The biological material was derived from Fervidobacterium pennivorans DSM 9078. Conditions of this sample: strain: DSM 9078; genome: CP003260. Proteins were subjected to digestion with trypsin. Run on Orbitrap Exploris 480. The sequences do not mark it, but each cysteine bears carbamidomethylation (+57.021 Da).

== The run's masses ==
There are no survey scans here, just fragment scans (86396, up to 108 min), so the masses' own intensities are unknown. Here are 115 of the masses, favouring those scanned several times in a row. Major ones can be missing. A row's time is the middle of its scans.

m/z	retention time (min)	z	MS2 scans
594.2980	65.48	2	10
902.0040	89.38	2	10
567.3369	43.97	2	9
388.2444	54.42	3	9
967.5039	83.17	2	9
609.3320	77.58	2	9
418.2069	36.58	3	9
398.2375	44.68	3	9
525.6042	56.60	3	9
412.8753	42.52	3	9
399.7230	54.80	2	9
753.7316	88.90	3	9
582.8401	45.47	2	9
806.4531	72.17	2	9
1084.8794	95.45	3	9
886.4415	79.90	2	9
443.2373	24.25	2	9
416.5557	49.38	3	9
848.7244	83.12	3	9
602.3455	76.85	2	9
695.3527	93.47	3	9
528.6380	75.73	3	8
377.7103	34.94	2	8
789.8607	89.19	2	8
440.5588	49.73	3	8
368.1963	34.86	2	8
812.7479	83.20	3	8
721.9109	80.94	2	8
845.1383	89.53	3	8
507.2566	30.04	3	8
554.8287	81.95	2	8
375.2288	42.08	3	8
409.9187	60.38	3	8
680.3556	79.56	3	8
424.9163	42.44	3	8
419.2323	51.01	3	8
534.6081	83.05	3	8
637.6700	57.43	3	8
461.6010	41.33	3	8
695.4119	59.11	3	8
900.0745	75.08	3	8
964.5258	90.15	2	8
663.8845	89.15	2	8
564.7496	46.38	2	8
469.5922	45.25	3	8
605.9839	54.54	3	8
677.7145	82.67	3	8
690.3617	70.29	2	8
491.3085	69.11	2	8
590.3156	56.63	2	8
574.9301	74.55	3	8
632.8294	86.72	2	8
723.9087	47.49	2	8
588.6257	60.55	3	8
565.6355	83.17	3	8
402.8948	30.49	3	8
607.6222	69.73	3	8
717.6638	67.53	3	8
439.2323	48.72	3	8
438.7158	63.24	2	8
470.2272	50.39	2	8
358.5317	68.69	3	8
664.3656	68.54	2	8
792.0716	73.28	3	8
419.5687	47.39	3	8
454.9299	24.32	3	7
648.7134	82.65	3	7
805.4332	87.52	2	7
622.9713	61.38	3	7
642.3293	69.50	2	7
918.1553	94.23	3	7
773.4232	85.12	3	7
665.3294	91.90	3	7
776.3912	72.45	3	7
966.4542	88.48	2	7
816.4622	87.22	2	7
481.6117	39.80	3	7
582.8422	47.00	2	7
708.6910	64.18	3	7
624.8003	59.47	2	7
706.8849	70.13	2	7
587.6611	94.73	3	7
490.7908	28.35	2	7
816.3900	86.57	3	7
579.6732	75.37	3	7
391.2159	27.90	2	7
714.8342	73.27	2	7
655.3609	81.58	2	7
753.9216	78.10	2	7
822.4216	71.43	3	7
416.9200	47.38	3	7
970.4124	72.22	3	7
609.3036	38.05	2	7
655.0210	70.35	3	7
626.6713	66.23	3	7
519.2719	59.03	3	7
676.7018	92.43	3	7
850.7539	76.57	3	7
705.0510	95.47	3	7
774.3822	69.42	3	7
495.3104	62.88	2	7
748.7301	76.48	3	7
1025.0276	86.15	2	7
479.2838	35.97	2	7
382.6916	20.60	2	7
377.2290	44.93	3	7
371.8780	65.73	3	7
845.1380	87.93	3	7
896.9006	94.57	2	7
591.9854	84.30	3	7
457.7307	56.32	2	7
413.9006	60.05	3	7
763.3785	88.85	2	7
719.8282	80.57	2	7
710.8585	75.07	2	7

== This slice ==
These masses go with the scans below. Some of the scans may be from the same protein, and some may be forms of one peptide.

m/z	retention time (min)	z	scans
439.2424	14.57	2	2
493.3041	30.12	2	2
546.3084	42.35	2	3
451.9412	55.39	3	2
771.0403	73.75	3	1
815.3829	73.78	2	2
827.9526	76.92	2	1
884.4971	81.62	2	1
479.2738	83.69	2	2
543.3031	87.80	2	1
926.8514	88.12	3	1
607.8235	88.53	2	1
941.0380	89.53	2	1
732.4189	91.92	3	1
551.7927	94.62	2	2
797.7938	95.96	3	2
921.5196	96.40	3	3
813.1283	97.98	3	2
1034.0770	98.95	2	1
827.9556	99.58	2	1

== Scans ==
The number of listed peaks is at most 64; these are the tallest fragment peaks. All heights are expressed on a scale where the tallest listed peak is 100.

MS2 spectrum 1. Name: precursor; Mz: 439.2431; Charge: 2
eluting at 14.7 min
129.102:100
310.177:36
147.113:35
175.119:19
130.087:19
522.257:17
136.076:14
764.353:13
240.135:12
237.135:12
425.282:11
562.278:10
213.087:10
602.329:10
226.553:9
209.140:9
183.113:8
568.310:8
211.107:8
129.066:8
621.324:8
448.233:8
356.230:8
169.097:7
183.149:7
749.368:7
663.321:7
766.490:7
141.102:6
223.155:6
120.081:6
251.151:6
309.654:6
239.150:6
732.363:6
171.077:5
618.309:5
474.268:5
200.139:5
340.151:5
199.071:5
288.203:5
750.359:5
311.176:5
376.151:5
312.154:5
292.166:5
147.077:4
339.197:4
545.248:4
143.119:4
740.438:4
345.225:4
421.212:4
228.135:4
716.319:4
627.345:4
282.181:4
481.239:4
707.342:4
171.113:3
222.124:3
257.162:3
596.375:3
Identified fragments: [(129.102, "y1-18"), (130.087, "y1-17"), (136.076, "immonium Y"), (147.113, "y1"), (239.150, "b2-18"), (240.135, "b2-17"), (257.162, "b2"), (292.166, "y2-18"), (310.177, "y2"), (312.154, "int. VPD"), (356.230, "b3"), (376.151, "int. PDY"), (522.257, "y4"), (568.310, "b5"), (621.324, "y5"), (732.363, "y6-17")]
Matches:
#1 KQVPDYK [very strong, 98%]
Protein: ABC-type dipeptide transport system, periplasmic component (Ferpe_1462, H9UDD8)

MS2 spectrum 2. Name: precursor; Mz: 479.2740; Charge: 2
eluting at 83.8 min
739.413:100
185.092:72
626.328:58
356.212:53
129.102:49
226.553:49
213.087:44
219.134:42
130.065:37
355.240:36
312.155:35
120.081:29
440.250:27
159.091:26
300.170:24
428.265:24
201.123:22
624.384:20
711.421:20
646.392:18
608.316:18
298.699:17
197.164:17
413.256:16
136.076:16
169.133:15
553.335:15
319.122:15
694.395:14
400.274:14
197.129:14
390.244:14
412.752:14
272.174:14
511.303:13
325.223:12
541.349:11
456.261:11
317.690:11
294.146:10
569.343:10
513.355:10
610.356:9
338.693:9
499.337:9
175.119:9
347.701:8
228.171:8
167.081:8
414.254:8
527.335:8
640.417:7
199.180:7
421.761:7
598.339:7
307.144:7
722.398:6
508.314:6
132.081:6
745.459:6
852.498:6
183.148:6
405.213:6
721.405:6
Identified fragments: [(159.091, "immonium W"), (169.133, "int. PV-28"), (185.092, "a2"), (197.129, "int. PV"), (201.123, "y2-18"), (213.087, "b2"), (219.134, "y2"), (228.171, "int. VK"), (272.174, "int. WL-28"), (294.146, "b3-18"), (300.170, "int. WL"), (312.155, "b3"), (325.223, "int. PVK"), (412.752, "y7-18^2"), (413.256, "int. WLL"), (421.761, "y7^2"), (428.265, "int. KWL"), (440.250, "b4"), (511.303, "int. PVKW"), (527.335, "int. VKWL"), (541.349, "int. KWLL"), (608.316, "b5-18"), (624.384, "int. PVKWL"), (626.328, "b5"), (646.392, "y5"), (711.421, "a6"), (721.405, "b6-18"), (739.413, "b6"), (745.459, "y6"), (852.498, "b7")]
Matches:
#1 DPVKWLLS [very strong, 99%]
Protein: ABC-type dipeptide transport system, periplasmic component (Ferpe_1462, H9UDD8)

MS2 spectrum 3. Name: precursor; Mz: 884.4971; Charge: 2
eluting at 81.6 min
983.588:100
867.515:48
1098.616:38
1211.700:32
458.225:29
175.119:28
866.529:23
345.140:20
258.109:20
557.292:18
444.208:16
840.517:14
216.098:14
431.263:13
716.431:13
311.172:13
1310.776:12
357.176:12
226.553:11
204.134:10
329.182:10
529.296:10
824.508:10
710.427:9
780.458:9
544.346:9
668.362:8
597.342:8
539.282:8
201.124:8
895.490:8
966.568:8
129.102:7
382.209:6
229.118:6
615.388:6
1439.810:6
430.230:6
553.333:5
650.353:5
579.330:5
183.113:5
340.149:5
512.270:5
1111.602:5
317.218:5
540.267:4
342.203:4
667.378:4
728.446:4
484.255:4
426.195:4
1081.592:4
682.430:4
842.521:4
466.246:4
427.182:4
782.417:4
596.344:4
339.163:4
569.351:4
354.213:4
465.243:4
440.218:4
Identified fragments: [(129.102, "y1-18"), (183.113, "b2-18"), (201.124, "b2"), (204.134, "y2"), (216.098, "int. SQ"), (229.118, "int. EV"), (258.109, "int. QE"), (311.172, "b3-18"), (317.218, "y3"), (329.182, "b3"), (342.203, "int. EVI"), (345.140, "int. SQE"), (357.176, "int. QEV"), (430.230, "a4"), (431.263, "y4"), (440.218, "b4-18"), (444.208, "int. SQEV"), (458.225, "b4"), (529.296, "a5"), (539.282, "b5-18"), (540.267, "b5-17"), (544.346, "y5"), (553.333, "int. PGITAL"), (557.292, "b5"), (597.342, "y12-18^2"), (615.388, "y6"), (716.431, "y7"), (966.568, "y10-17"), (983.588, "y10"), (1081.592, "y11-17"), (1098.616, "y11"), (1211.700, "y12"), (1310.776, "y13"), (1439.810, "y14")]
Matches:
#1 LSQEVIDPGITALNLGK [very strong, 99%]
Protein: ABC-type dipeptide transport system, periplasmic component (Ferpe_1462, H9UDD8)

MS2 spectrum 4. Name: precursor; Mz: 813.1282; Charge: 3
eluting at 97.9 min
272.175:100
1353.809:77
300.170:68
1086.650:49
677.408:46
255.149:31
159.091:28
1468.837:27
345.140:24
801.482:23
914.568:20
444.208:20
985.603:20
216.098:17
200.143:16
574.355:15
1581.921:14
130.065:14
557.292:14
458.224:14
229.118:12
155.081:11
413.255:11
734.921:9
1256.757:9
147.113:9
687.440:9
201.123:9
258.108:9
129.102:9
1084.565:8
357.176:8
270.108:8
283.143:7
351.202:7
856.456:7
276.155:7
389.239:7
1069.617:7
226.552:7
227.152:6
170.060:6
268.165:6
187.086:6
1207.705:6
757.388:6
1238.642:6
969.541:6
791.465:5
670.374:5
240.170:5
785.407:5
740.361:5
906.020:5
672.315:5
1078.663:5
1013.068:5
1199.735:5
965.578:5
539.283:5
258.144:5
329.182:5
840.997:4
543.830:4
Identified fragments: [(129.102, "y1-18"), (147.113, "y1"), (155.081, "int. PG"), (159.091, "immonium W"), (201.123, "int. LS"), (216.098, "int. SQ"), (229.118, "int. EV"), (258.108, "int. QE"), (258.144, "y2-18"), (268.165, "int. PGI"), (270.108, "int. DPG"), (272.175, "a2"), (276.155, "y2"), (300.170, "b2"), (329.182, "int. LSQ"), (345.140, "int. SQE"), (357.176, "int. QEV"), (389.239, "y3"), (413.255, "b3"), (444.208, "int. SQEV"), (458.224, "int. LSQE"), (543.830, "y10^2"), (574.355, "y5"), (677.408, "y13^2"), (687.440, "y6"), (734.921, "y14^2"), (740.361, "b6-17"), (757.388, "b6"), (791.465, "y15^2"), (801.482, "y7"), (840.997, "y16^2"), (856.456, "b7"), (914.568, "y8"), (969.541, "b8"), (985.603, "y9"), (1013.068, "y19^2"), (1084.565, "b9"), (1086.650, "y10"), (1199.735, "y11"), (1238.642, "b11"), (1256.757, "y12"), (1353.809, "y13"), (1468.837, "y14"), (1581.921, "y15")]
Matches:
#1 WLLSQEVIDPGITALNLGKIEK [very strong, 99%]
Protein: ABC-type dipeptide transport system, periplasmic component (Ferpe_1462, H9UDD8)

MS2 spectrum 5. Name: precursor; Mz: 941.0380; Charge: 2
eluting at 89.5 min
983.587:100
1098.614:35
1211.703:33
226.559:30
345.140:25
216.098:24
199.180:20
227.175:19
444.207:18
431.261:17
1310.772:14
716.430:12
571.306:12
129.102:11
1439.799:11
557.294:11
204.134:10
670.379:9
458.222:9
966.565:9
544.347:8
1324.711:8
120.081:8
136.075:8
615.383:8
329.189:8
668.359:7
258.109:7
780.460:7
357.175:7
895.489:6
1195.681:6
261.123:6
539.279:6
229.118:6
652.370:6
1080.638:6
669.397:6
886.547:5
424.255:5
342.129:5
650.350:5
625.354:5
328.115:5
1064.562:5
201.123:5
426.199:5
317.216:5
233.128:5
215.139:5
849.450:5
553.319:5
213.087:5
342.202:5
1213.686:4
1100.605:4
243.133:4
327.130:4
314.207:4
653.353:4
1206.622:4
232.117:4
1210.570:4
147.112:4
Relative to scan 3, the neutral mass is about 113.08 Da heavier. Recurring here: that scan's y5, y6, y7, y10, y11, y12, y13 and y14. Shifted by that mass: scan 3's b2 to 314.207 (b3 here), b4 to 571.306 (b5 here), b5 to 670.379 (b6 here).
Identified fragments: [(129.102, "y1-18"), (147.112, "y1"), (199.180, "a2"), (201.123, "int. LS"), (204.134, "y2"), (213.087, "int. DP"), (215.139, "int. IT"), (216.098, "int. SQ"), (227.175, "b2"), (229.118, "int. EV"), (258.109, "int. QE"), (314.207, "b3"), (317.216, "y3"), (327.130, "int. SQE-18"), (342.202, "int. EVI"), (345.140, "int. SQE"), (357.175, "int. QEV"), (424.255, "b4-18"), (431.261, "y4"), (444.207, "int. SQEV"), (458.222, "int. LSQE"), (544.347, "y5"), (571.306, "b5"), (615.383, "y6"), (652.370, "b6-18"), (653.353, "b6-17"), (670.379, "b6"), (716.430, "y7"), (966.565, "y10-17"), (983.587, "y10"), (1098.614, "y11"), (1211.703, "y12"), (1310.772, "y13"), (1439.799, "y14")]
Matches:
#1 LLSQEVIDPGITALNLGK [very strong, 99%]
Protein: ABC-type dipeptide transport system, periplasmic component (Ferpe_1462, H9UDD8)

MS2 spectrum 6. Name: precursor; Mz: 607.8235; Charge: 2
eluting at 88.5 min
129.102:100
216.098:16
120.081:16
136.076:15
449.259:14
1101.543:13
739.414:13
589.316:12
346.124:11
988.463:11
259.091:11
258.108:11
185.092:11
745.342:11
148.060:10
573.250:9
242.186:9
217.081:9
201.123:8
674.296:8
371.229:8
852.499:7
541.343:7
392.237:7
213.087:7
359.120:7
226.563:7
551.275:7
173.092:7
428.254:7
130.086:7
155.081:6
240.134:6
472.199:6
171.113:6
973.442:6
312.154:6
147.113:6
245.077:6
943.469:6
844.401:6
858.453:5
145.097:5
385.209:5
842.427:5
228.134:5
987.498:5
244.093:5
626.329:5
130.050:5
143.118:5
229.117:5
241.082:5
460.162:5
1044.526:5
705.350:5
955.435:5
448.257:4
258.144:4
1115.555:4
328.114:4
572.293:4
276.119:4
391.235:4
Against scan 2, this peptide measures about 257.10 Da heavier. The peaks in common include scan 2's b2, b3, b5, b6 and b7.
Identified fragments: [(130.050, "y1-18"), (148.060, "y1"), (185.092, "a2"), (213.087, "b2"), (258.108, "y2-18"), (259.091, "y2-17"), (276.119, "y2"), (312.154, "b3"), (346.124, "y3-17"), (572.293, "y5-17"), (589.316, "y5"), (626.329, "b5"), (739.414, "b6"), (852.499, "b7")]
Matches:
#1 DPVKWLLSQE [very strong, 99%]
Protein: ABC-type dipeptide transport system, periplasmic component (Ferpe_1462, H9UDD8)

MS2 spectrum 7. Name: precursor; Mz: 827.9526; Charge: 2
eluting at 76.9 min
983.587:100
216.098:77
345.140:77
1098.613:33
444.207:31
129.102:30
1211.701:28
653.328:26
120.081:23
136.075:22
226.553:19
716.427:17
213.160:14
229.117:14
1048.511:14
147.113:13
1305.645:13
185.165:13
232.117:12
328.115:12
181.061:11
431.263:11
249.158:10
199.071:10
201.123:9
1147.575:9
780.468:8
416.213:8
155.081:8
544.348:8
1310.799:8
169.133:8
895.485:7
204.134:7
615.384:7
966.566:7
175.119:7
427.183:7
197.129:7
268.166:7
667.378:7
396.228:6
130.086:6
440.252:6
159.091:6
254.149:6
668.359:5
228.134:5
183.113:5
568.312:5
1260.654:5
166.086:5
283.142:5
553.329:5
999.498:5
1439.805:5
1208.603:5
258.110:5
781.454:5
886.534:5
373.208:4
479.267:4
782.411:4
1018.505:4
Against scan 3, this peptide measures about 113.09 Da lighter. The peaks in common include that scan's y4, y5, y6, y7, y10, y11, y12 and y14. Moved by the same mass: scan 3's b3 to 216.098 (b2 here), b4 to 345.140 (b3 here), b5 to 444.207 (b4 here).
Identified fragments: [(129.102, "y1-18"), (130.086, "y1-17"), (147.113, "y1"), (155.081, "int. PG"), (185.165, "int. VI-28"), (199.071, "b2-17"), (201.123, "int. EV-28"), (204.134, "y2"), (213.160, "int. VI"), (216.098, "b2"), (228.134, "int. LN"), (229.117, "int. EV"), (258.110, "int. QE"), (268.166, "int. PGI"), (328.115, "b3-17"), (345.140, "b3"), (416.213, "a4"), (427.183, "b4-17"), (431.263, "y4"), (440.252, "int. PGITA"), (444.207, "b4"), (544.348, "y5"), (615.384, "y6"), (716.427, "y7"), (886.534, "y9"), (966.566, "y10-17"), (983.587, "y10"), (1098.613, "y11"), (1211.701, "y12"), (1439.805, "y14")]
Matches:
#1 SQEVIDPGITALNLGK [very strong, 99%]
Protein: ABC-type dipeptide transport system, periplasmic component (Ferpe_1462, H9UDD8)

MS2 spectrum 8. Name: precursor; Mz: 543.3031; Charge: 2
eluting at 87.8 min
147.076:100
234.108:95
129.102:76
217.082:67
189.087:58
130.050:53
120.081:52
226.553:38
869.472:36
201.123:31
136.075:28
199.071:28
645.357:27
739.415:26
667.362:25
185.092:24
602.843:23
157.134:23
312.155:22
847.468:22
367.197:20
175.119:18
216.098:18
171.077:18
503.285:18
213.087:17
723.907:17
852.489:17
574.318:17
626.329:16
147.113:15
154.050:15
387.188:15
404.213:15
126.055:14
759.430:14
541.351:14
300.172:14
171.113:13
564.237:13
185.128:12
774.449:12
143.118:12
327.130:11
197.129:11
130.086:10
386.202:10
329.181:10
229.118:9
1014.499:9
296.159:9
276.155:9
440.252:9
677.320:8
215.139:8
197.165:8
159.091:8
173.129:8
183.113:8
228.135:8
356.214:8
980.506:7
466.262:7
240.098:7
Against scan 2, the neutral mass is about 128.06 Da heavier. Recurring here: scan 2's b2, b3, b4, b5 and b6. Shifted by that mass: that scan's y5 to 774.449 (y6 here).
Identified fragments: [(130.050, "y1-17"), (147.076, "y1"), (159.091, "immonium W"), (185.092, "a2"), (213.087, "b2"), (216.098, "y2-18"), (217.082, "y2-17"), (234.108, "y2"), (312.155, "b3"), (329.181, "y3-18"), (440.252, "b4"), (541.351, "int. KWLL"), (626.329, "b5"), (739.415, "b6"), (774.449, "y6")]
Matches:
#1 DPVKWLLSQ [very strong, 99%]
Protein: ABC-type dipeptide transport system, periplasmic component (Ferpe_1462, H9UDD8)

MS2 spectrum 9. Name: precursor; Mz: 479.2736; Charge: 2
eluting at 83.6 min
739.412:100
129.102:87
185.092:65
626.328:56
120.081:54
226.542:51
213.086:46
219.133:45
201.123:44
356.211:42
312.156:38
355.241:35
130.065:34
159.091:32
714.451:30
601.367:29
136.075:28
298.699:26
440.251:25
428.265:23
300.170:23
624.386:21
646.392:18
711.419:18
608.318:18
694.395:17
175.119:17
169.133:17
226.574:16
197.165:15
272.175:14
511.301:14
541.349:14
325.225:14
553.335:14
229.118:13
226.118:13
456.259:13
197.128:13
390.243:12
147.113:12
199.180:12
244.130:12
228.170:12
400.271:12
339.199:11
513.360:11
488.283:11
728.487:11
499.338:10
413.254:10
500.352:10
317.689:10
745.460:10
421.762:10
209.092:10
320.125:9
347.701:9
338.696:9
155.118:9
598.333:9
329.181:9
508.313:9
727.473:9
The same precursor as scan 2 and at about the same time. Shared peaks include that scan's b3, b4, b5, b6, y2, y5, y6 and y7^2.
Identified fragments: [(159.091, "immonium W"), (185.092, "a2"), (201.123, "y2-18"), (213.086, "b2"), (219.133, "y2"), (312.156, "b3"), (325.225, "int. PVK"), (413.254, "int. WLL"), (421.762, "y7^2"), (428.265, "int. KWL"), (440.251, "b4"), (511.301, "int. PVKW"), (541.349, "int. KWLL"), (598.333, "a5"), (608.318, "b5-18"), (624.386, "int. PVKWL"), (626.328, "b5"), (646.392, "y5"), (711.419, "a6"), (739.412, "b6"), (745.460, "y6")]
Matches:
#1 DPVKWLLS [very strong, 99%]
Protein: ABC-type dipeptide transport system, periplasmic component (Ferpe_1462, H9UDD8)

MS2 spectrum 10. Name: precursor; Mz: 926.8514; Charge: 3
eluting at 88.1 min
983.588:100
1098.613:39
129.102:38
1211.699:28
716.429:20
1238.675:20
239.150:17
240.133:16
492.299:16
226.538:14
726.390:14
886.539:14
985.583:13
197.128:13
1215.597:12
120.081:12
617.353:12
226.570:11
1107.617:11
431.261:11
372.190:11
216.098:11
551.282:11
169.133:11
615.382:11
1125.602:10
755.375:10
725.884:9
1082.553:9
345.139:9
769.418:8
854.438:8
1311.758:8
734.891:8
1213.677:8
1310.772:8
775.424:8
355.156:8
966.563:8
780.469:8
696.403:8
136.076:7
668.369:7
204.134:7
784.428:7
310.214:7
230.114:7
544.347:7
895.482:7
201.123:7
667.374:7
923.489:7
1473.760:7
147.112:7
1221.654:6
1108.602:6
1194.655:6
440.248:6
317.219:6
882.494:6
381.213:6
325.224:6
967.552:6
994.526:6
Relative to scan 5, this peptide measures about 897.47 Da heavier. The peaks in common include that scan's y3, y4, y5, y6, y7, y10, y11 and y13.
Identified fragments: [(120.081, "b2-18^2"), (129.102, "y1-18"), (147.112, "y1"), (169.133, "int. PV-28"), (197.128, "int. PV"), (201.123, "int. LS"), (204.134, "y2"), (216.098, "int. SQ"), (239.150, "b2-18"), (240.133, "b2-17"), (317.219, "y3"), (325.224, "int. PVK"), (345.139, "int. SQE"), (372.190, "b3"), (431.261, "y4"), (440.248, "int. KDPV"), (492.299, "y10^2"), (544.347, "y5"), (551.282, "b5-17"), (615.382, "y6"), (696.403, "b6"), (716.429, "y7"), (725.884, "b12-18^2"), (726.390, "b12-18^2 iso1"), (734.891, "b12^2"), (775.424, "b13-18^2"), (784.428, "b13^2"), (886.539, "y9"), (966.563, "y10-17"), (983.588, "y10"), (994.526, "b8-17"), (1098.613, "y11"), (1107.617, "b9-17"), (1194.655, "b10-17"), (1310.772, "y13")]
Matches:
#1 QKDPVKW(ox)LLSQEVIDPGITALNLGK [moderate, 70%]
#2 something unlisted [very weak, 30%]
Protein: ABC-type dipeptide transport system, periplasmic component (Ferpe_1462, H9UDD8), if the peptide is right

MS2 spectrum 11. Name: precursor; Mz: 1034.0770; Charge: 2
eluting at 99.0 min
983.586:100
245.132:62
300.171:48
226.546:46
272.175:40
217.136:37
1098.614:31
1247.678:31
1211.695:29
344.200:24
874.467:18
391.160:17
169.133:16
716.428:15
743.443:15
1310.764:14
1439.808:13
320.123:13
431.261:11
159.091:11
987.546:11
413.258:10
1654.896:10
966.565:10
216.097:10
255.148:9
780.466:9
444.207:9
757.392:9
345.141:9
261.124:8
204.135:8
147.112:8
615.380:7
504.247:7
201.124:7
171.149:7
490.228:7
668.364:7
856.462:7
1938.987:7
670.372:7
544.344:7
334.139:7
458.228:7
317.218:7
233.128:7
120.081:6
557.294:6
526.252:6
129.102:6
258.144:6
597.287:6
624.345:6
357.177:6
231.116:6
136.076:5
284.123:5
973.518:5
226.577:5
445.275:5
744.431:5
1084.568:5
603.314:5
Compared with scan 5, this peptide measures about 186.08 Da heavier. Shared peaks include that scan's y5, y6, y7, y10, y11, y12, y13 and y14. Moved by the same mass: scan 5's b2 to 413.258 (b3 here), b5 to 757.392 (b6 here), b6 to 856.462 (b7 here).
Identified fragments: [(129.102, "y1-18"), (147.112, "y1"), (159.091, "immonium W"), (201.124, "int. LS"), (204.135, "y2"), (216.097, "int. SQ"), (272.175, "a2"), (300.171, "b2"), (317.218, "y3"), (345.141, "int. SQE"), (357.177, "int. QEV"), (413.258, "b3"), (431.261, "y4"), (444.207, "int. SQEV"), (458.228, "int. LSQE"), (544.344, "y5"), (615.380, "y6"), (716.428, "y7"), (757.392, "b6"), (856.462, "b7"), (966.565, "y10-17"), (983.586, "y10"), (1084.568, "b9"), (1098.614, "y11"), (1211.695, "y12"), (1310.764, "y13"), (1439.808, "y14"), (1654.896, "y16")]
Matches:
#1 WLLSQEVIDPGITALNLGK [very strong, 99%]
Protein: ABC-type dipeptide transport system, periplasmic component (Ferpe_1462, H9UDD8)

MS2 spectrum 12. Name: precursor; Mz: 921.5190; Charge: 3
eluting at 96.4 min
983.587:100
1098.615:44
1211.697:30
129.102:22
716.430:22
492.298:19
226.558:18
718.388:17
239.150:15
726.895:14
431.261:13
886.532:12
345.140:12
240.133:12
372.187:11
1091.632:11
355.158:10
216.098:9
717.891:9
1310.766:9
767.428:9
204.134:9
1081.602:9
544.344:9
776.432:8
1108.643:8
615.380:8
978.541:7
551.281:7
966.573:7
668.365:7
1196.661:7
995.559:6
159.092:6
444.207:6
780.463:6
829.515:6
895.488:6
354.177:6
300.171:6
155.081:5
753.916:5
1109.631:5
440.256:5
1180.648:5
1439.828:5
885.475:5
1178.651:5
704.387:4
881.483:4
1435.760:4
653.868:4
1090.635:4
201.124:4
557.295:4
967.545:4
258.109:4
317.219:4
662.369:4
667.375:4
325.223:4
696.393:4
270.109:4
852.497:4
Relative to scan 11, the neutral mass is about 695.40 Da heavier. The peaks in common include that scan's y4, y5, y6, y7, y10, y11, y12 and y13. Shifted by that mass: that scan's b2 to 995.559 (b8 here), b3 to 1108.643 (b9 here).
Identified fragments: [(129.102, "y1-18"), (155.081, "int. PG"), (159.092, "immonium W"), (201.124, "int. LS"), (204.134, "y2"), (216.098, "int. SQ"), (239.150, "b2-18"), (240.133, "b2-17"), (258.109, "int. QE"), (270.109, "int. DPG"), (300.171, "int. WL"), (317.219, "y3"), (325.223, "int. PVK"), (345.140, "int. SQE"), (354.177, "b3-18"), (355.158, "b3-17"), (372.187, "b3"), (431.261, "y4"), (444.207, "int. SQEV"), (492.298, "y10^2"), (544.344, "y5"), (551.281, "b5-17"), (615.380, "y6"), (653.868, "b11-17^2"), (662.369, "b11^2"), (716.430, "y7"), (717.891, "b12-18^2"), (718.388, "b12-17^2"), (726.895, "b12^2"), (767.428, "b13-18^2"), (776.432, "b13^2"), (829.515, "y8"), (881.483, "b15-18^2"), (886.532, "y9"), (978.541, "b8-17"), (983.587, "y10"), (995.559, "b8"), (1090.635, "b9-18"), (1091.632, "b9-17"), (1098.615, "y11"), (1108.643, "b9"), (1178.651, "b10-17"), (1211.697, "y12"), (1310.766, "y13"), (1435.760, "b12-17")]
Matches:
#1 QKDPVKWLLSQEVIDPGITALNLGK [very strong, 99%]
Protein: ABC-type dipeptide transport system, periplasmic component (Ferpe_1462, H9UDD8)

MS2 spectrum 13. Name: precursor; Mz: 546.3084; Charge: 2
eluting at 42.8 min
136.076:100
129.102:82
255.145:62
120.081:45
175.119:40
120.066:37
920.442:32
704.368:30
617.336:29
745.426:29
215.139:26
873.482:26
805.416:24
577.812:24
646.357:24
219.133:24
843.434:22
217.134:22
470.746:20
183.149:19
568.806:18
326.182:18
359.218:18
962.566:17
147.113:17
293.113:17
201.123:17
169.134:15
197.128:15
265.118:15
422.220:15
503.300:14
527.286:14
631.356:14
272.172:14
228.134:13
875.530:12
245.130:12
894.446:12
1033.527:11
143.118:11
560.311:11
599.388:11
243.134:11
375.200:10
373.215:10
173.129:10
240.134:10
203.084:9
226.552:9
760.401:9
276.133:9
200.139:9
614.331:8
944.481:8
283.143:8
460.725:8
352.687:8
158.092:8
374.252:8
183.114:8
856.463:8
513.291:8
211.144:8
Identified fragments: [(120.066, "y1"), (120.081, "immonium F"), (201.123, "y2-18"), (215.139, "a2"), (219.133, "y2"), (243.134, "b2"), (276.133, "int. GAF"), (373.215, "b7^2"), (375.200, "int. FVQ"), (646.357, "b6"), (704.368, "y7-17"), (745.426, "b7"), (856.463, "b8-17"), (873.482, "b8")]
Matches:
#1 IEKGAFVQVT [very strong, 99%]
Protein: ABC-type dipeptide transport system, periplasmic component (Ferpe_1462, H9UDD8)

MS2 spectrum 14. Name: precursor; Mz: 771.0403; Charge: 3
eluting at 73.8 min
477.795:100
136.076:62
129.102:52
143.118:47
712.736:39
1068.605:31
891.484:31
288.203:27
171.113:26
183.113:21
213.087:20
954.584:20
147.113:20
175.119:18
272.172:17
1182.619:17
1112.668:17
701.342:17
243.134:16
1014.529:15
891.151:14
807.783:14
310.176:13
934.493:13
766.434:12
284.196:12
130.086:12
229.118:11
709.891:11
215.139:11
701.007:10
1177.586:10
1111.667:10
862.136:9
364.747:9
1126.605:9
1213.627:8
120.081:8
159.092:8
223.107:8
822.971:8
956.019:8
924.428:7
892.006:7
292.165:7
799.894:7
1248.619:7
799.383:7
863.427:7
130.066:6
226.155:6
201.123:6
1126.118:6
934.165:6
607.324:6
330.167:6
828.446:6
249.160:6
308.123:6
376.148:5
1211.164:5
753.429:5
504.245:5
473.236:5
Identified fragments: [(129.102, "y1-18"), (130.086, "y1-17"), (136.076, "immonium Y"), (147.113, "y1"), (159.092, "immonium W"), (183.113, "a2"), (292.165, "y2-18"), (310.176, "y2"), (473.236, "y3"), (701.007, "y16^3"), (701.342, "y16^3 iso1"), (799.383, "y12^2"), (828.446, "y6"), (863.427, "y13^2"), (1014.529, "y8"), (1177.586, "y9"), (1248.619, "y10")]
Matches:
#1 (pyro)-QVPDYKYWAYGEKNIYYK [very strong, 99%]
Protein: ABC-type dipeptide transport system, periplasmic component (Ferpe_1462, H9UDD8)

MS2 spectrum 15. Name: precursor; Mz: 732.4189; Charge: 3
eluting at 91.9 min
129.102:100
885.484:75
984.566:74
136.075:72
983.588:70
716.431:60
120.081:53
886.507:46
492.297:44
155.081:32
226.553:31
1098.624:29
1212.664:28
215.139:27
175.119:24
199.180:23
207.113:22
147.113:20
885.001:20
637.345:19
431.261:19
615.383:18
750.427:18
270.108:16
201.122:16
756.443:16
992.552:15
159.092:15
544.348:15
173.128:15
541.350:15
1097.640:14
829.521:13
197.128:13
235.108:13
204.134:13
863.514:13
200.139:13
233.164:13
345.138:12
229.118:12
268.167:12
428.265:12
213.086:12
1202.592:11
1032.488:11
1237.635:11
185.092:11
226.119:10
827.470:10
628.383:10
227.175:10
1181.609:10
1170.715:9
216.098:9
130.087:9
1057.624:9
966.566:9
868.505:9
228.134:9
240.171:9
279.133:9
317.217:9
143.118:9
Against scan 11, this peptide measures about 128.10 Da heavier. The peaks in common include scan 11's y2, y3, y4, y5, y6, y7, y10 and y11. Moved by the same mass: that scan's b2 to 428.265 (b3 here), b3 to 541.350 (b4 here), b6 to 885.484 (b7 here), b9 to 1212.664 (b10 here).
Identified fragments: [(129.102, "y1-18"), (130.087, "y1-17"), (147.113, "y1"), (155.081, "int. PG"), (159.092, "immonium W"), (173.128, "int. LS-28"), (185.092, "int. DP-28"), (197.128, "int. IT-18"), (199.180, "int. LL-28"), (200.139, "int. LN-28"), (201.122, "int. LS"), (204.134, "y2"), (213.086, "int. DP"), (215.139, "int. IT"), (216.098, "int. SQ"), (227.175, "int. LL"), (228.134, "int. LN"), (229.118, "int. EV"), (268.167, "int. PGI"), (270.108, "int. DPG"), (317.217, "y3"), (345.138, "int. SQE"), (428.265, "b3"), (431.261, "y4"), (492.297, "y10^2"), (541.350, "b4"), (544.348, "y5"), (615.383, "y6"), (628.383, "b5"), (716.431, "y7"), (756.443, "b6"), (829.521, "y8"), (885.484, "b7"), (966.566, "y10-17"), (983.588, "y10"), (1097.640, "b9"), (1098.624, "y11"), (1212.664, "b10")]
Matches:
#1 KWLLSQEVIDPGITALNLGK [very strong, 99%]
Protein: ABC-type dipeptide transport system, periplasmic component (Ferpe_1462, H9UDD8)

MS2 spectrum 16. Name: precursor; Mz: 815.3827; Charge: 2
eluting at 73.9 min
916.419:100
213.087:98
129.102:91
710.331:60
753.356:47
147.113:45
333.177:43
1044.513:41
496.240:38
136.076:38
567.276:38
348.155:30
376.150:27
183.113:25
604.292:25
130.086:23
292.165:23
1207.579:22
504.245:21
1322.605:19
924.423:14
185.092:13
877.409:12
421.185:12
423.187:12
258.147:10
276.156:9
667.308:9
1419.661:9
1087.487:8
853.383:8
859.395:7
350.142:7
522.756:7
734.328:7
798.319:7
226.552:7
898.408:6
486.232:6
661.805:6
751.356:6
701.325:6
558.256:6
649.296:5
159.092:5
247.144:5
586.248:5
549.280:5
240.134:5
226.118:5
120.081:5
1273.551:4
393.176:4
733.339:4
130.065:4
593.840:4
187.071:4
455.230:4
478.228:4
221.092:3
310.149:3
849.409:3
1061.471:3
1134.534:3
Compared with scan 14, this peptide measures about 681.35 Da lighter. Shared peaks include that scan's y1. Shifted by that mass, divided by the ion's charge: scan 14's y8 to 333.177 (y3 here), y9 to 496.240 (y4 here), y10 to 567.276 (y5 here), y13^2 to 522.756 (y8^2 here).
Identified fragments: [(129.102, "y1-18"), (130.086, "y1-17"), (136.076, "immonium Y"), (147.113, "y1"), (159.092, "immonium W"), (183.113, "a2"), (185.092, "int. PD-28"), (187.071, "int. GE"), (213.087, "int. PD"), (221.092, "int. YG"), (258.147, "y2-18"), (276.156, "y2"), (292.165, "int. YK"), (333.177, "y3"), (376.150, "int. PDY"), (421.185, "int. YWA"), (423.187, "b4"), (455.230, "int. YKY"), (478.228, "y4-18"), (496.240, "y4"), (504.245, "int. PDYK"), (522.756, "y8^2"), (549.280, "int. KYWA"), (558.256, "a5"), (567.276, "y5"), (586.248, "b5"), (604.292, "y9^2"), (649.296, "b10^2"), (661.805, "y10^2"), (667.308, "int. PDYKY"), (701.325, "y11-18^2"), (710.331, "y11^2"), (751.356, "y12-17^2"), (753.356, "y6"), (849.409, "a7"), (853.383, "int. PDYKYW"), (859.395, "b7-18"), (877.409, "b7"), (898.408, "y7-18"), (916.419, "y7"), (1044.513, "y8"), (1134.534, "b9"), (1207.579, "y9"), (1322.605, "y10"), (1419.661, "y11")]
Matches:
#1 (pyro)-QVPDYKYWAYGEK [very strong, 99%]
Protein: ABC-type dipeptide transport system, periplasmic component (Ferpe_1462, H9UDD8)

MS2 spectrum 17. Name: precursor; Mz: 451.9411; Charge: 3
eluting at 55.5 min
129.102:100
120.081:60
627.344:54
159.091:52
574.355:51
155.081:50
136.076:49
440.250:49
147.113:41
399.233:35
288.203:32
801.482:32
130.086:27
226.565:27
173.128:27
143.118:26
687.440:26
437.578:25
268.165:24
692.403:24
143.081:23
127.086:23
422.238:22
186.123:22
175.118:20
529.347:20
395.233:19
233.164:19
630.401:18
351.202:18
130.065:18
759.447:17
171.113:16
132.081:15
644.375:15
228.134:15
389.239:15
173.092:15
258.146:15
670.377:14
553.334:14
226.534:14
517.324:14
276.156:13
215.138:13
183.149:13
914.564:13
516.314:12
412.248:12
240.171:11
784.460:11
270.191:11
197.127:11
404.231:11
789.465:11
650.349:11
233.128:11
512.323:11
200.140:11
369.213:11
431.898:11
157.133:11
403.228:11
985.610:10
Against scan 4, this peptide measures about 1083.56 Da lighter. The peaks in common include that scan's y1, y2, y3, y5, y6, y7, y8 and y9. Shifted by that mass: scan 4's b11 to 155.081 (b2 here).
Identified fragments: [(127.086, "a2"), (129.102, "y1-18"), (130.086, "y1-17"), (147.113, "y1"), (155.081, "b2"), (240.171, "a3"), (258.146, "y2-18"), (268.165, "b3"), (276.156, "y2"), (351.202, "b4-18"), (369.213, "b4"), (389.239, "y3"), (422.238, "b5-18"), (440.250, "b5"), (553.334, "b6"), (574.355, "y5"), (650.349, "b7-17"), (687.440, "y6"), (784.460, "y7-17"), (801.482, "y7"), (914.564, "y8"), (985.610, "y9")]
Matches:
#1 PGITALNLGKIEK [very strong, 99%]
Protein: ABC-type dipeptide transport system, periplasmic component (Ferpe_1462, H9UDD8)

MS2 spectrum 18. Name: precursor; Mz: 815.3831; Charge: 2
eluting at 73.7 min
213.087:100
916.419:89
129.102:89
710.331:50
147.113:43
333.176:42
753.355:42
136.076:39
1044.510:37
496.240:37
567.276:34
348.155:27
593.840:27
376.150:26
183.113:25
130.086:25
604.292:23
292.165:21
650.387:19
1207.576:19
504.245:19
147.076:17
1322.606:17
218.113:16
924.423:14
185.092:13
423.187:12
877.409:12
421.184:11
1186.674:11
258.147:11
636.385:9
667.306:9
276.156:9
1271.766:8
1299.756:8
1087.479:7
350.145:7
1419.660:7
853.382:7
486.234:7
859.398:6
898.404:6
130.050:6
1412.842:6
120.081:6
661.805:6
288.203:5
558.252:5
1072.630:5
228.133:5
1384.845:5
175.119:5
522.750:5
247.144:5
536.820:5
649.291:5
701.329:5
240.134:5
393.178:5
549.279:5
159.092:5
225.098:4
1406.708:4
Same precursor as scan 16 and at about the same time. The peaks in common include scan 16's y7, y8, y9, y9^2, y10, y10^2, y11 and y11^2.
Identified fragments: [(129.102, "y1-18"), (130.086, "y1-17"), (136.076, "immonium Y"), (147.113, "y1"), (159.092, "immonium W"), (183.113, "a2"), (185.092, "int. PD-28"), (213.087, "int. PD"), (258.147, "y2-18"), (276.156, "y2"), (292.165, "int. YK"), (333.176, "y3"), (376.150, "int. PDY"), (421.184, "int. YWA"), (423.187, "b4"), (496.240, "y4"), (504.245, "int. PDYK"), (549.279, "int. KYWA"), (567.276, "y5"), (604.292, "y9^2"), (649.291, "b10^2"), (661.805, "y10^2"), (667.306, "int. PDYKY"), (701.329, "y11-18^2"), (710.331, "y11^2"), (753.355, "y6"), (853.382, "int. PDYKYW"), (859.398, "b7-18"), (877.409, "b7"), (898.404, "y7-18"), (916.419, "y7"), (1044.510, "y8"), (1207.576, "y9"), (1322.606, "y10"), (1419.660, "y11")]
Matches:
#1 (pyro)-QVPDYKYWAYGEK [very strong, 99%]
Protein: ABC-type dipeptide transport system, periplasmic component (Ferpe_1462, H9UDD8)

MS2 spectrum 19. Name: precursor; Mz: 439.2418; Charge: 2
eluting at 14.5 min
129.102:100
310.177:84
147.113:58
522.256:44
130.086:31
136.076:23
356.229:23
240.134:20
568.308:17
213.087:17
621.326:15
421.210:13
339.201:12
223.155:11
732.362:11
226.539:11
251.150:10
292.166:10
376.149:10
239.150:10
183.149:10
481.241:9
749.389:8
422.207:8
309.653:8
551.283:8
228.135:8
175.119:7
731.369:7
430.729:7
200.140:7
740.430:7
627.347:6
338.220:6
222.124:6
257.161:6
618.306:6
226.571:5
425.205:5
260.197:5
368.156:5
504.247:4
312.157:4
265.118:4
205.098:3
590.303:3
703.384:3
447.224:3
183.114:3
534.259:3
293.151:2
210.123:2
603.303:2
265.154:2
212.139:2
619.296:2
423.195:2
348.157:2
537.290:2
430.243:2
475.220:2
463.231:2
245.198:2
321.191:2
The same precursor as scan 1 and at about the same time. Recurring here: that scan's b2, b3, b5, y1, y2, y4 and y5.
Identified fragments: [(129.102, "y1-18"), (130.086, "y1-17"), (136.076, "immonium Y"), (147.113, "y1"), (200.140, "int. QV-28"), (213.087, "int. PD"), (228.135, "int. QV"), (239.150, "b2-18"), (240.134, "b2-17"), (257.161, "b2"), (292.166, "y2-18"), (293.151, "y2-17"), (310.177, "y2"), (312.157, "int. VPD"), (338.220, "b3-18"), (339.201, "b3-17"), (356.229, "b3"), (376.149, "int. PDY"), (425.205, "y3"), (430.243, "prec-18^2"), (430.729, "prec-17^2"), (475.220, "int. VPDY"), (504.247, "y4-18"), (522.256, "y4"), (551.283, "b5-17"), (568.308, "b5"), (621.326, "y5"), (731.369, "b6"), (732.362, "y6-17"), (749.389, "y6")]
Matches:
#1 KQVPDYK [very strong, 99%]
Protein: ABC-type dipeptide transport system, periplasmic component (Ferpe_1462, H9UDD8)

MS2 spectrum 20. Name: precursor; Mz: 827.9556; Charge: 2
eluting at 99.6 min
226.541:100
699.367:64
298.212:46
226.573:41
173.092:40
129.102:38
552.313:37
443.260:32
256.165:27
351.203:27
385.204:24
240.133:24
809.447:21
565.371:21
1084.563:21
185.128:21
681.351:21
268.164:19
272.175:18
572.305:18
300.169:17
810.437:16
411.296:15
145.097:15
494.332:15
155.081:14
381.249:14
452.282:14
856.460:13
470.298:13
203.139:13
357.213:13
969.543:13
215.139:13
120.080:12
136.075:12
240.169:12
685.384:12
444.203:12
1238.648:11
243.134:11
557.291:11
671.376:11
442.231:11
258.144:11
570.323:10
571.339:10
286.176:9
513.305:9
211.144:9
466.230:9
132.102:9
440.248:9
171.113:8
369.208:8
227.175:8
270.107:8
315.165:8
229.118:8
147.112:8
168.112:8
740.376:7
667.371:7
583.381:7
Compared with scan 11, the neutral mass is about 412.24 Da lighter. Shared peaks include scan 11's b2, b7 and b9. Moved by the same mass: that scan's y5 to 132.102 (y1 here), y6 to 203.139 (y2 here), y10 to 571.339 (y6 here).
Identified fragments: [(132.102, "y1"), (185.128, "y2-18"), (203.139, "y2"), (272.175, "a2"), (286.176, "y3-18"), (300.169, "b2"), (571.339, "y6"), (740.376, "b6-17"), (856.460, "b7"), (969.543, "b8"), (1084.563, "b9"), (1238.648, "b11")]
Matches:
#1 WLLSQEVIDPGITAL [strong, 85%]
#2 something unlisted [very weak, 15%]
Protein: ABC-type dipeptide transport system, periplasmic component (Ferpe_1462, H9UDD8)

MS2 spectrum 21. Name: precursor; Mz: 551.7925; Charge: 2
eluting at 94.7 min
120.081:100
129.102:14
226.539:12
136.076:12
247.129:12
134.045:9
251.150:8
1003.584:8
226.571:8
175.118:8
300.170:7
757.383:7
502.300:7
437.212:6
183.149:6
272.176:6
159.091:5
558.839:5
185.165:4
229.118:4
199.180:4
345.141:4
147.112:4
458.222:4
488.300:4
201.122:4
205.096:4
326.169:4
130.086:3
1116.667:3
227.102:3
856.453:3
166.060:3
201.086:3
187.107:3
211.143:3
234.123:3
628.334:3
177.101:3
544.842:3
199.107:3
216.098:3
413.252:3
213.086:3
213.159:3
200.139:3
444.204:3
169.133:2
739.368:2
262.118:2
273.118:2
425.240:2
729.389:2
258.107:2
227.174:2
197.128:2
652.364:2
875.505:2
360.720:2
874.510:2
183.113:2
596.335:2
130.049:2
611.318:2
Against scan 11, this peptide measures about 964.57 Da lighter. Shared peaks include that scan's b2, b3, b6 and b7. Moved by the same mass: scan 11's y11 to 134.045 (y1 here), y12 to 247.129 (y2 here).
Identified fragments: [(134.045, "y1"), (159.091, "immonium W"), (229.118, "y2-18"), (247.129, "y2"), (272.176, "a2"), (300.170, "b2"), (413.252, "b3"), (611.318, "b5-17"), (628.334, "b5"), (729.389, "a6"), (739.368, "b6-18"), (757.383, "b6"), (856.453, "b7")]
Matches:
#1 WLLSQEVID [very strong, 99%]
Protein: ABC-type dipeptide transport system, periplasmic component (Ferpe_1462, H9UDD8)

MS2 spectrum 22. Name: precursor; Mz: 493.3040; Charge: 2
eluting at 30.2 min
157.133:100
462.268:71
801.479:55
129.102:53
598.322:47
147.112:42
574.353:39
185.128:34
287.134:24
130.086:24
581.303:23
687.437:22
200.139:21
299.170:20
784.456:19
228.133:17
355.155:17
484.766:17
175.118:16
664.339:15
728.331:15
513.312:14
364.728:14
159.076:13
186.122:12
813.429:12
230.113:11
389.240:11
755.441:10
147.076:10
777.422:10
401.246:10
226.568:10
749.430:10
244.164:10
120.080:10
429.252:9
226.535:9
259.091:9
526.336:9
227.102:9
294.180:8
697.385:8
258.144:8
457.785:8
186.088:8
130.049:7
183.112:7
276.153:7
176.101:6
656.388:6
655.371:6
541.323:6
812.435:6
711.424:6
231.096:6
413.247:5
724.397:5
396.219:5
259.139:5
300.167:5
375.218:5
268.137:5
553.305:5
Against scan 17, this peptide measures about 368.21 Da lighter. The peaks in common include that scan's y1, y2, y3, y5, y6 and y7. Moved by the same mass: scan 17's b6 to 185.128 (b2 here).
Identified fragments: [(129.102, "y1-18"), (130.086, "y1-17"), (147.112, "y1"), (157.133, "a2"), (185.128, "b2"), (258.144, "y2-18"), (276.153, "y2"), (299.170, "b3"), (389.240, "y3"), (401.246, "y7^2"), (413.247, "int. NLGK"), (457.785, "y8^2"), (574.353, "y5"), (687.437, "y6"), (784.456, "y7-17"), (801.479, "y7")]
Matches:
#1 ALNLGKIEK [very strong, 99%]
Protein: ABC-type dipeptide transport system, periplasmic component (Ferpe_1462, H9UDD8)

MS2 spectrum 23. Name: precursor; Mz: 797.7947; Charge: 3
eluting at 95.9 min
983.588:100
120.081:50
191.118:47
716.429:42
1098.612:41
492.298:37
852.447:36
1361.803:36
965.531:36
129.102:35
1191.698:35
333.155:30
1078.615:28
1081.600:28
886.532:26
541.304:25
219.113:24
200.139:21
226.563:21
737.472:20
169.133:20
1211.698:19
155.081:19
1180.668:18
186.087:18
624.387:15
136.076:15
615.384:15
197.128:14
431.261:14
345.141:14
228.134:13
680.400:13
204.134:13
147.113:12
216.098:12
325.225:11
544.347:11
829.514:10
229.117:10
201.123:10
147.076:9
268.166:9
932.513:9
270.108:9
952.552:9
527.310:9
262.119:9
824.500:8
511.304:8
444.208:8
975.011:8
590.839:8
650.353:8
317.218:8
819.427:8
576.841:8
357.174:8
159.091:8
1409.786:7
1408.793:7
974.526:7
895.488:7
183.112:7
Relative to scan 15, the neutral mass is about 196.13 Da heavier. Recurring here: that scan's y4, y5, y6, y7, y8, y10, y10^2 and y11. Shifted by that mass: that scan's b3 to 624.387 (b5 here), b4 to 737.472 (b6 here), b5 to 824.500 (b7 here), b6 to 952.552 (b8 here), b7 to 1081.600 (b9 here).
Identified fragments: [(129.102, "y1-18"), (147.113, "y1"), (155.081, "int. PG"), (159.091, "immonium W"), (169.133, "a2"), (183.112, "int. LS-18"), (197.128, "b2"), (200.139, "int. LN-28"), (201.123, "int. LS"), (204.134, "y2"), (216.098, "int. SQ"), (228.134, "int. LN"), (229.117, "int. EV"), (268.166, "int. PGI"), (270.108, "int. DPG"), (317.218, "y3"), (325.225, "b3"), (345.141, "int. SQE"), (357.174, "int. QEV"), (431.261, "y4"), (444.208, "int. SQEV"), (492.298, "y10^2"), (511.304, "b4"), (527.310, "y5-17"), (541.304, "b9^2"), (544.347, "y5"), (590.839, "b10^2"), (615.384, "y6"), (624.387, "b5"), (716.429, "y7"), (737.472, "b6"), (819.427, "y16-17^2"), (824.500, "b7"), (829.514, "y8"), (886.532, "y9"), (932.513, "y18-17^2"), (952.552, "b8"), (983.588, "y10"), (1081.600, "b9"), (1098.612, "y11"), (1180.668, "b10"), (1211.698, "y12"), (1408.793, "b12"), (1409.786, "b12 iso1")]
Matches:
#1 PVKWLLSQEVIDPGITALNLGK [very strong, 99%]
Protein: ABC-type dipeptide transport system, periplasmic component (Ferpe_1462, H9UDD8)

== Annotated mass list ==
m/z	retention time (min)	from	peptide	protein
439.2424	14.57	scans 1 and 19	KQVPDYK	ABC-type dipeptide transport system, periplasmic component (H9UDD8)
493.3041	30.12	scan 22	ALNLGKIEK	ABC-type dipeptide transport system, periplasmic component (H9UDD8)
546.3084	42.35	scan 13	IEKGAFVQVT	ABC-type dipeptide transport system, periplasmic component (H9UDD8)
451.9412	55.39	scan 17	PGITALNLGKIEK	ABC-type dipeptide transport system, periplasmic component (H9UDD8)
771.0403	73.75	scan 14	(pyro)-QVPDYKYWAYGEKNIYYK	ABC-type dipeptide transport system, periplasmic component (H9UDD8)
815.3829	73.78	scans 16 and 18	(pyro)-QVPDYKYWAYGEK	ABC-type dipeptide transport system, periplasmic component (H9UDD8)
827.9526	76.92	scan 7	SQEVIDPGITALNLGK	ABC-type dipeptide transport system, periplasmic component (H9UDD8)
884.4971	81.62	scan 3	LSQEVIDPGITALNLGK	ABC-type dipeptide transport system, periplasmic component (H9UDD8)
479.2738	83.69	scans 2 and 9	DPVKWLLS	ABC-type dipeptide transport system, periplasmic component (H9UDD8)
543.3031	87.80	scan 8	DPVKWLLSQ	ABC-type dipeptide transport system, periplasmic component (H9UDD8)
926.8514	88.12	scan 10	QKDPVKW(ox)LLSQEVIDPGITALNLGK (uncertain)	ABC-type dipeptide transport system, periplasmic component (H9UDD8), if the peptide is right
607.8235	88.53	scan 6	DPVKWLLSQE	ABC-type dipeptide transport system, periplasmic component (H9UDD8)
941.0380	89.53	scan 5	LLSQEVIDPGITALNLGK	ABC-type dipeptide transport system, periplasmic component (H9UDD8)
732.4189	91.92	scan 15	KWLLSQEVIDPGITALNLGK	ABC-type dipeptide transport system, periplasmic component (H9UDD8)
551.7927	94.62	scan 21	WLLSQEVID	ABC-type dipeptide transport system, periplasmic component (H9UDD8)
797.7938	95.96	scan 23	PVKWLLSQEVIDPGITALNLGK	ABC-type dipeptide transport system, periplasmic component (H9UDD8)
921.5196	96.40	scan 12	QKDPVKWLLSQEVIDPGITALNLGK	ABC-type dipeptide transport system, periplasmic component (H9UDD8)
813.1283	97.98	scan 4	WLLSQEVIDPGITALNLGKIEK	ABC-type dipeptide transport system, periplasmic component (H9UDD8)
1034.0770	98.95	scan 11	WLLSQEVIDPGITALNLGK	ABC-type dipeptide transport system, periplasmic component (H9UDD8)
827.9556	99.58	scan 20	WLLSQEVIDPGITAL	ABC-type dipeptide transport system, periplasmic component (H9UDD8)

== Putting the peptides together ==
- Scans 1, 2, 3, 4, 5, 6, 7, 8, 9, 11, 12, 13, 14, 15, 16, 17, 18, 19, 20, 21, 22 and 23: 19 peptides of ABC-type dipeptide transport system, periplasmic component (Ferpe_1462, H9UDD8). These scans cover residues 178-231 of its 604 residues. Scan 10 may belong here too.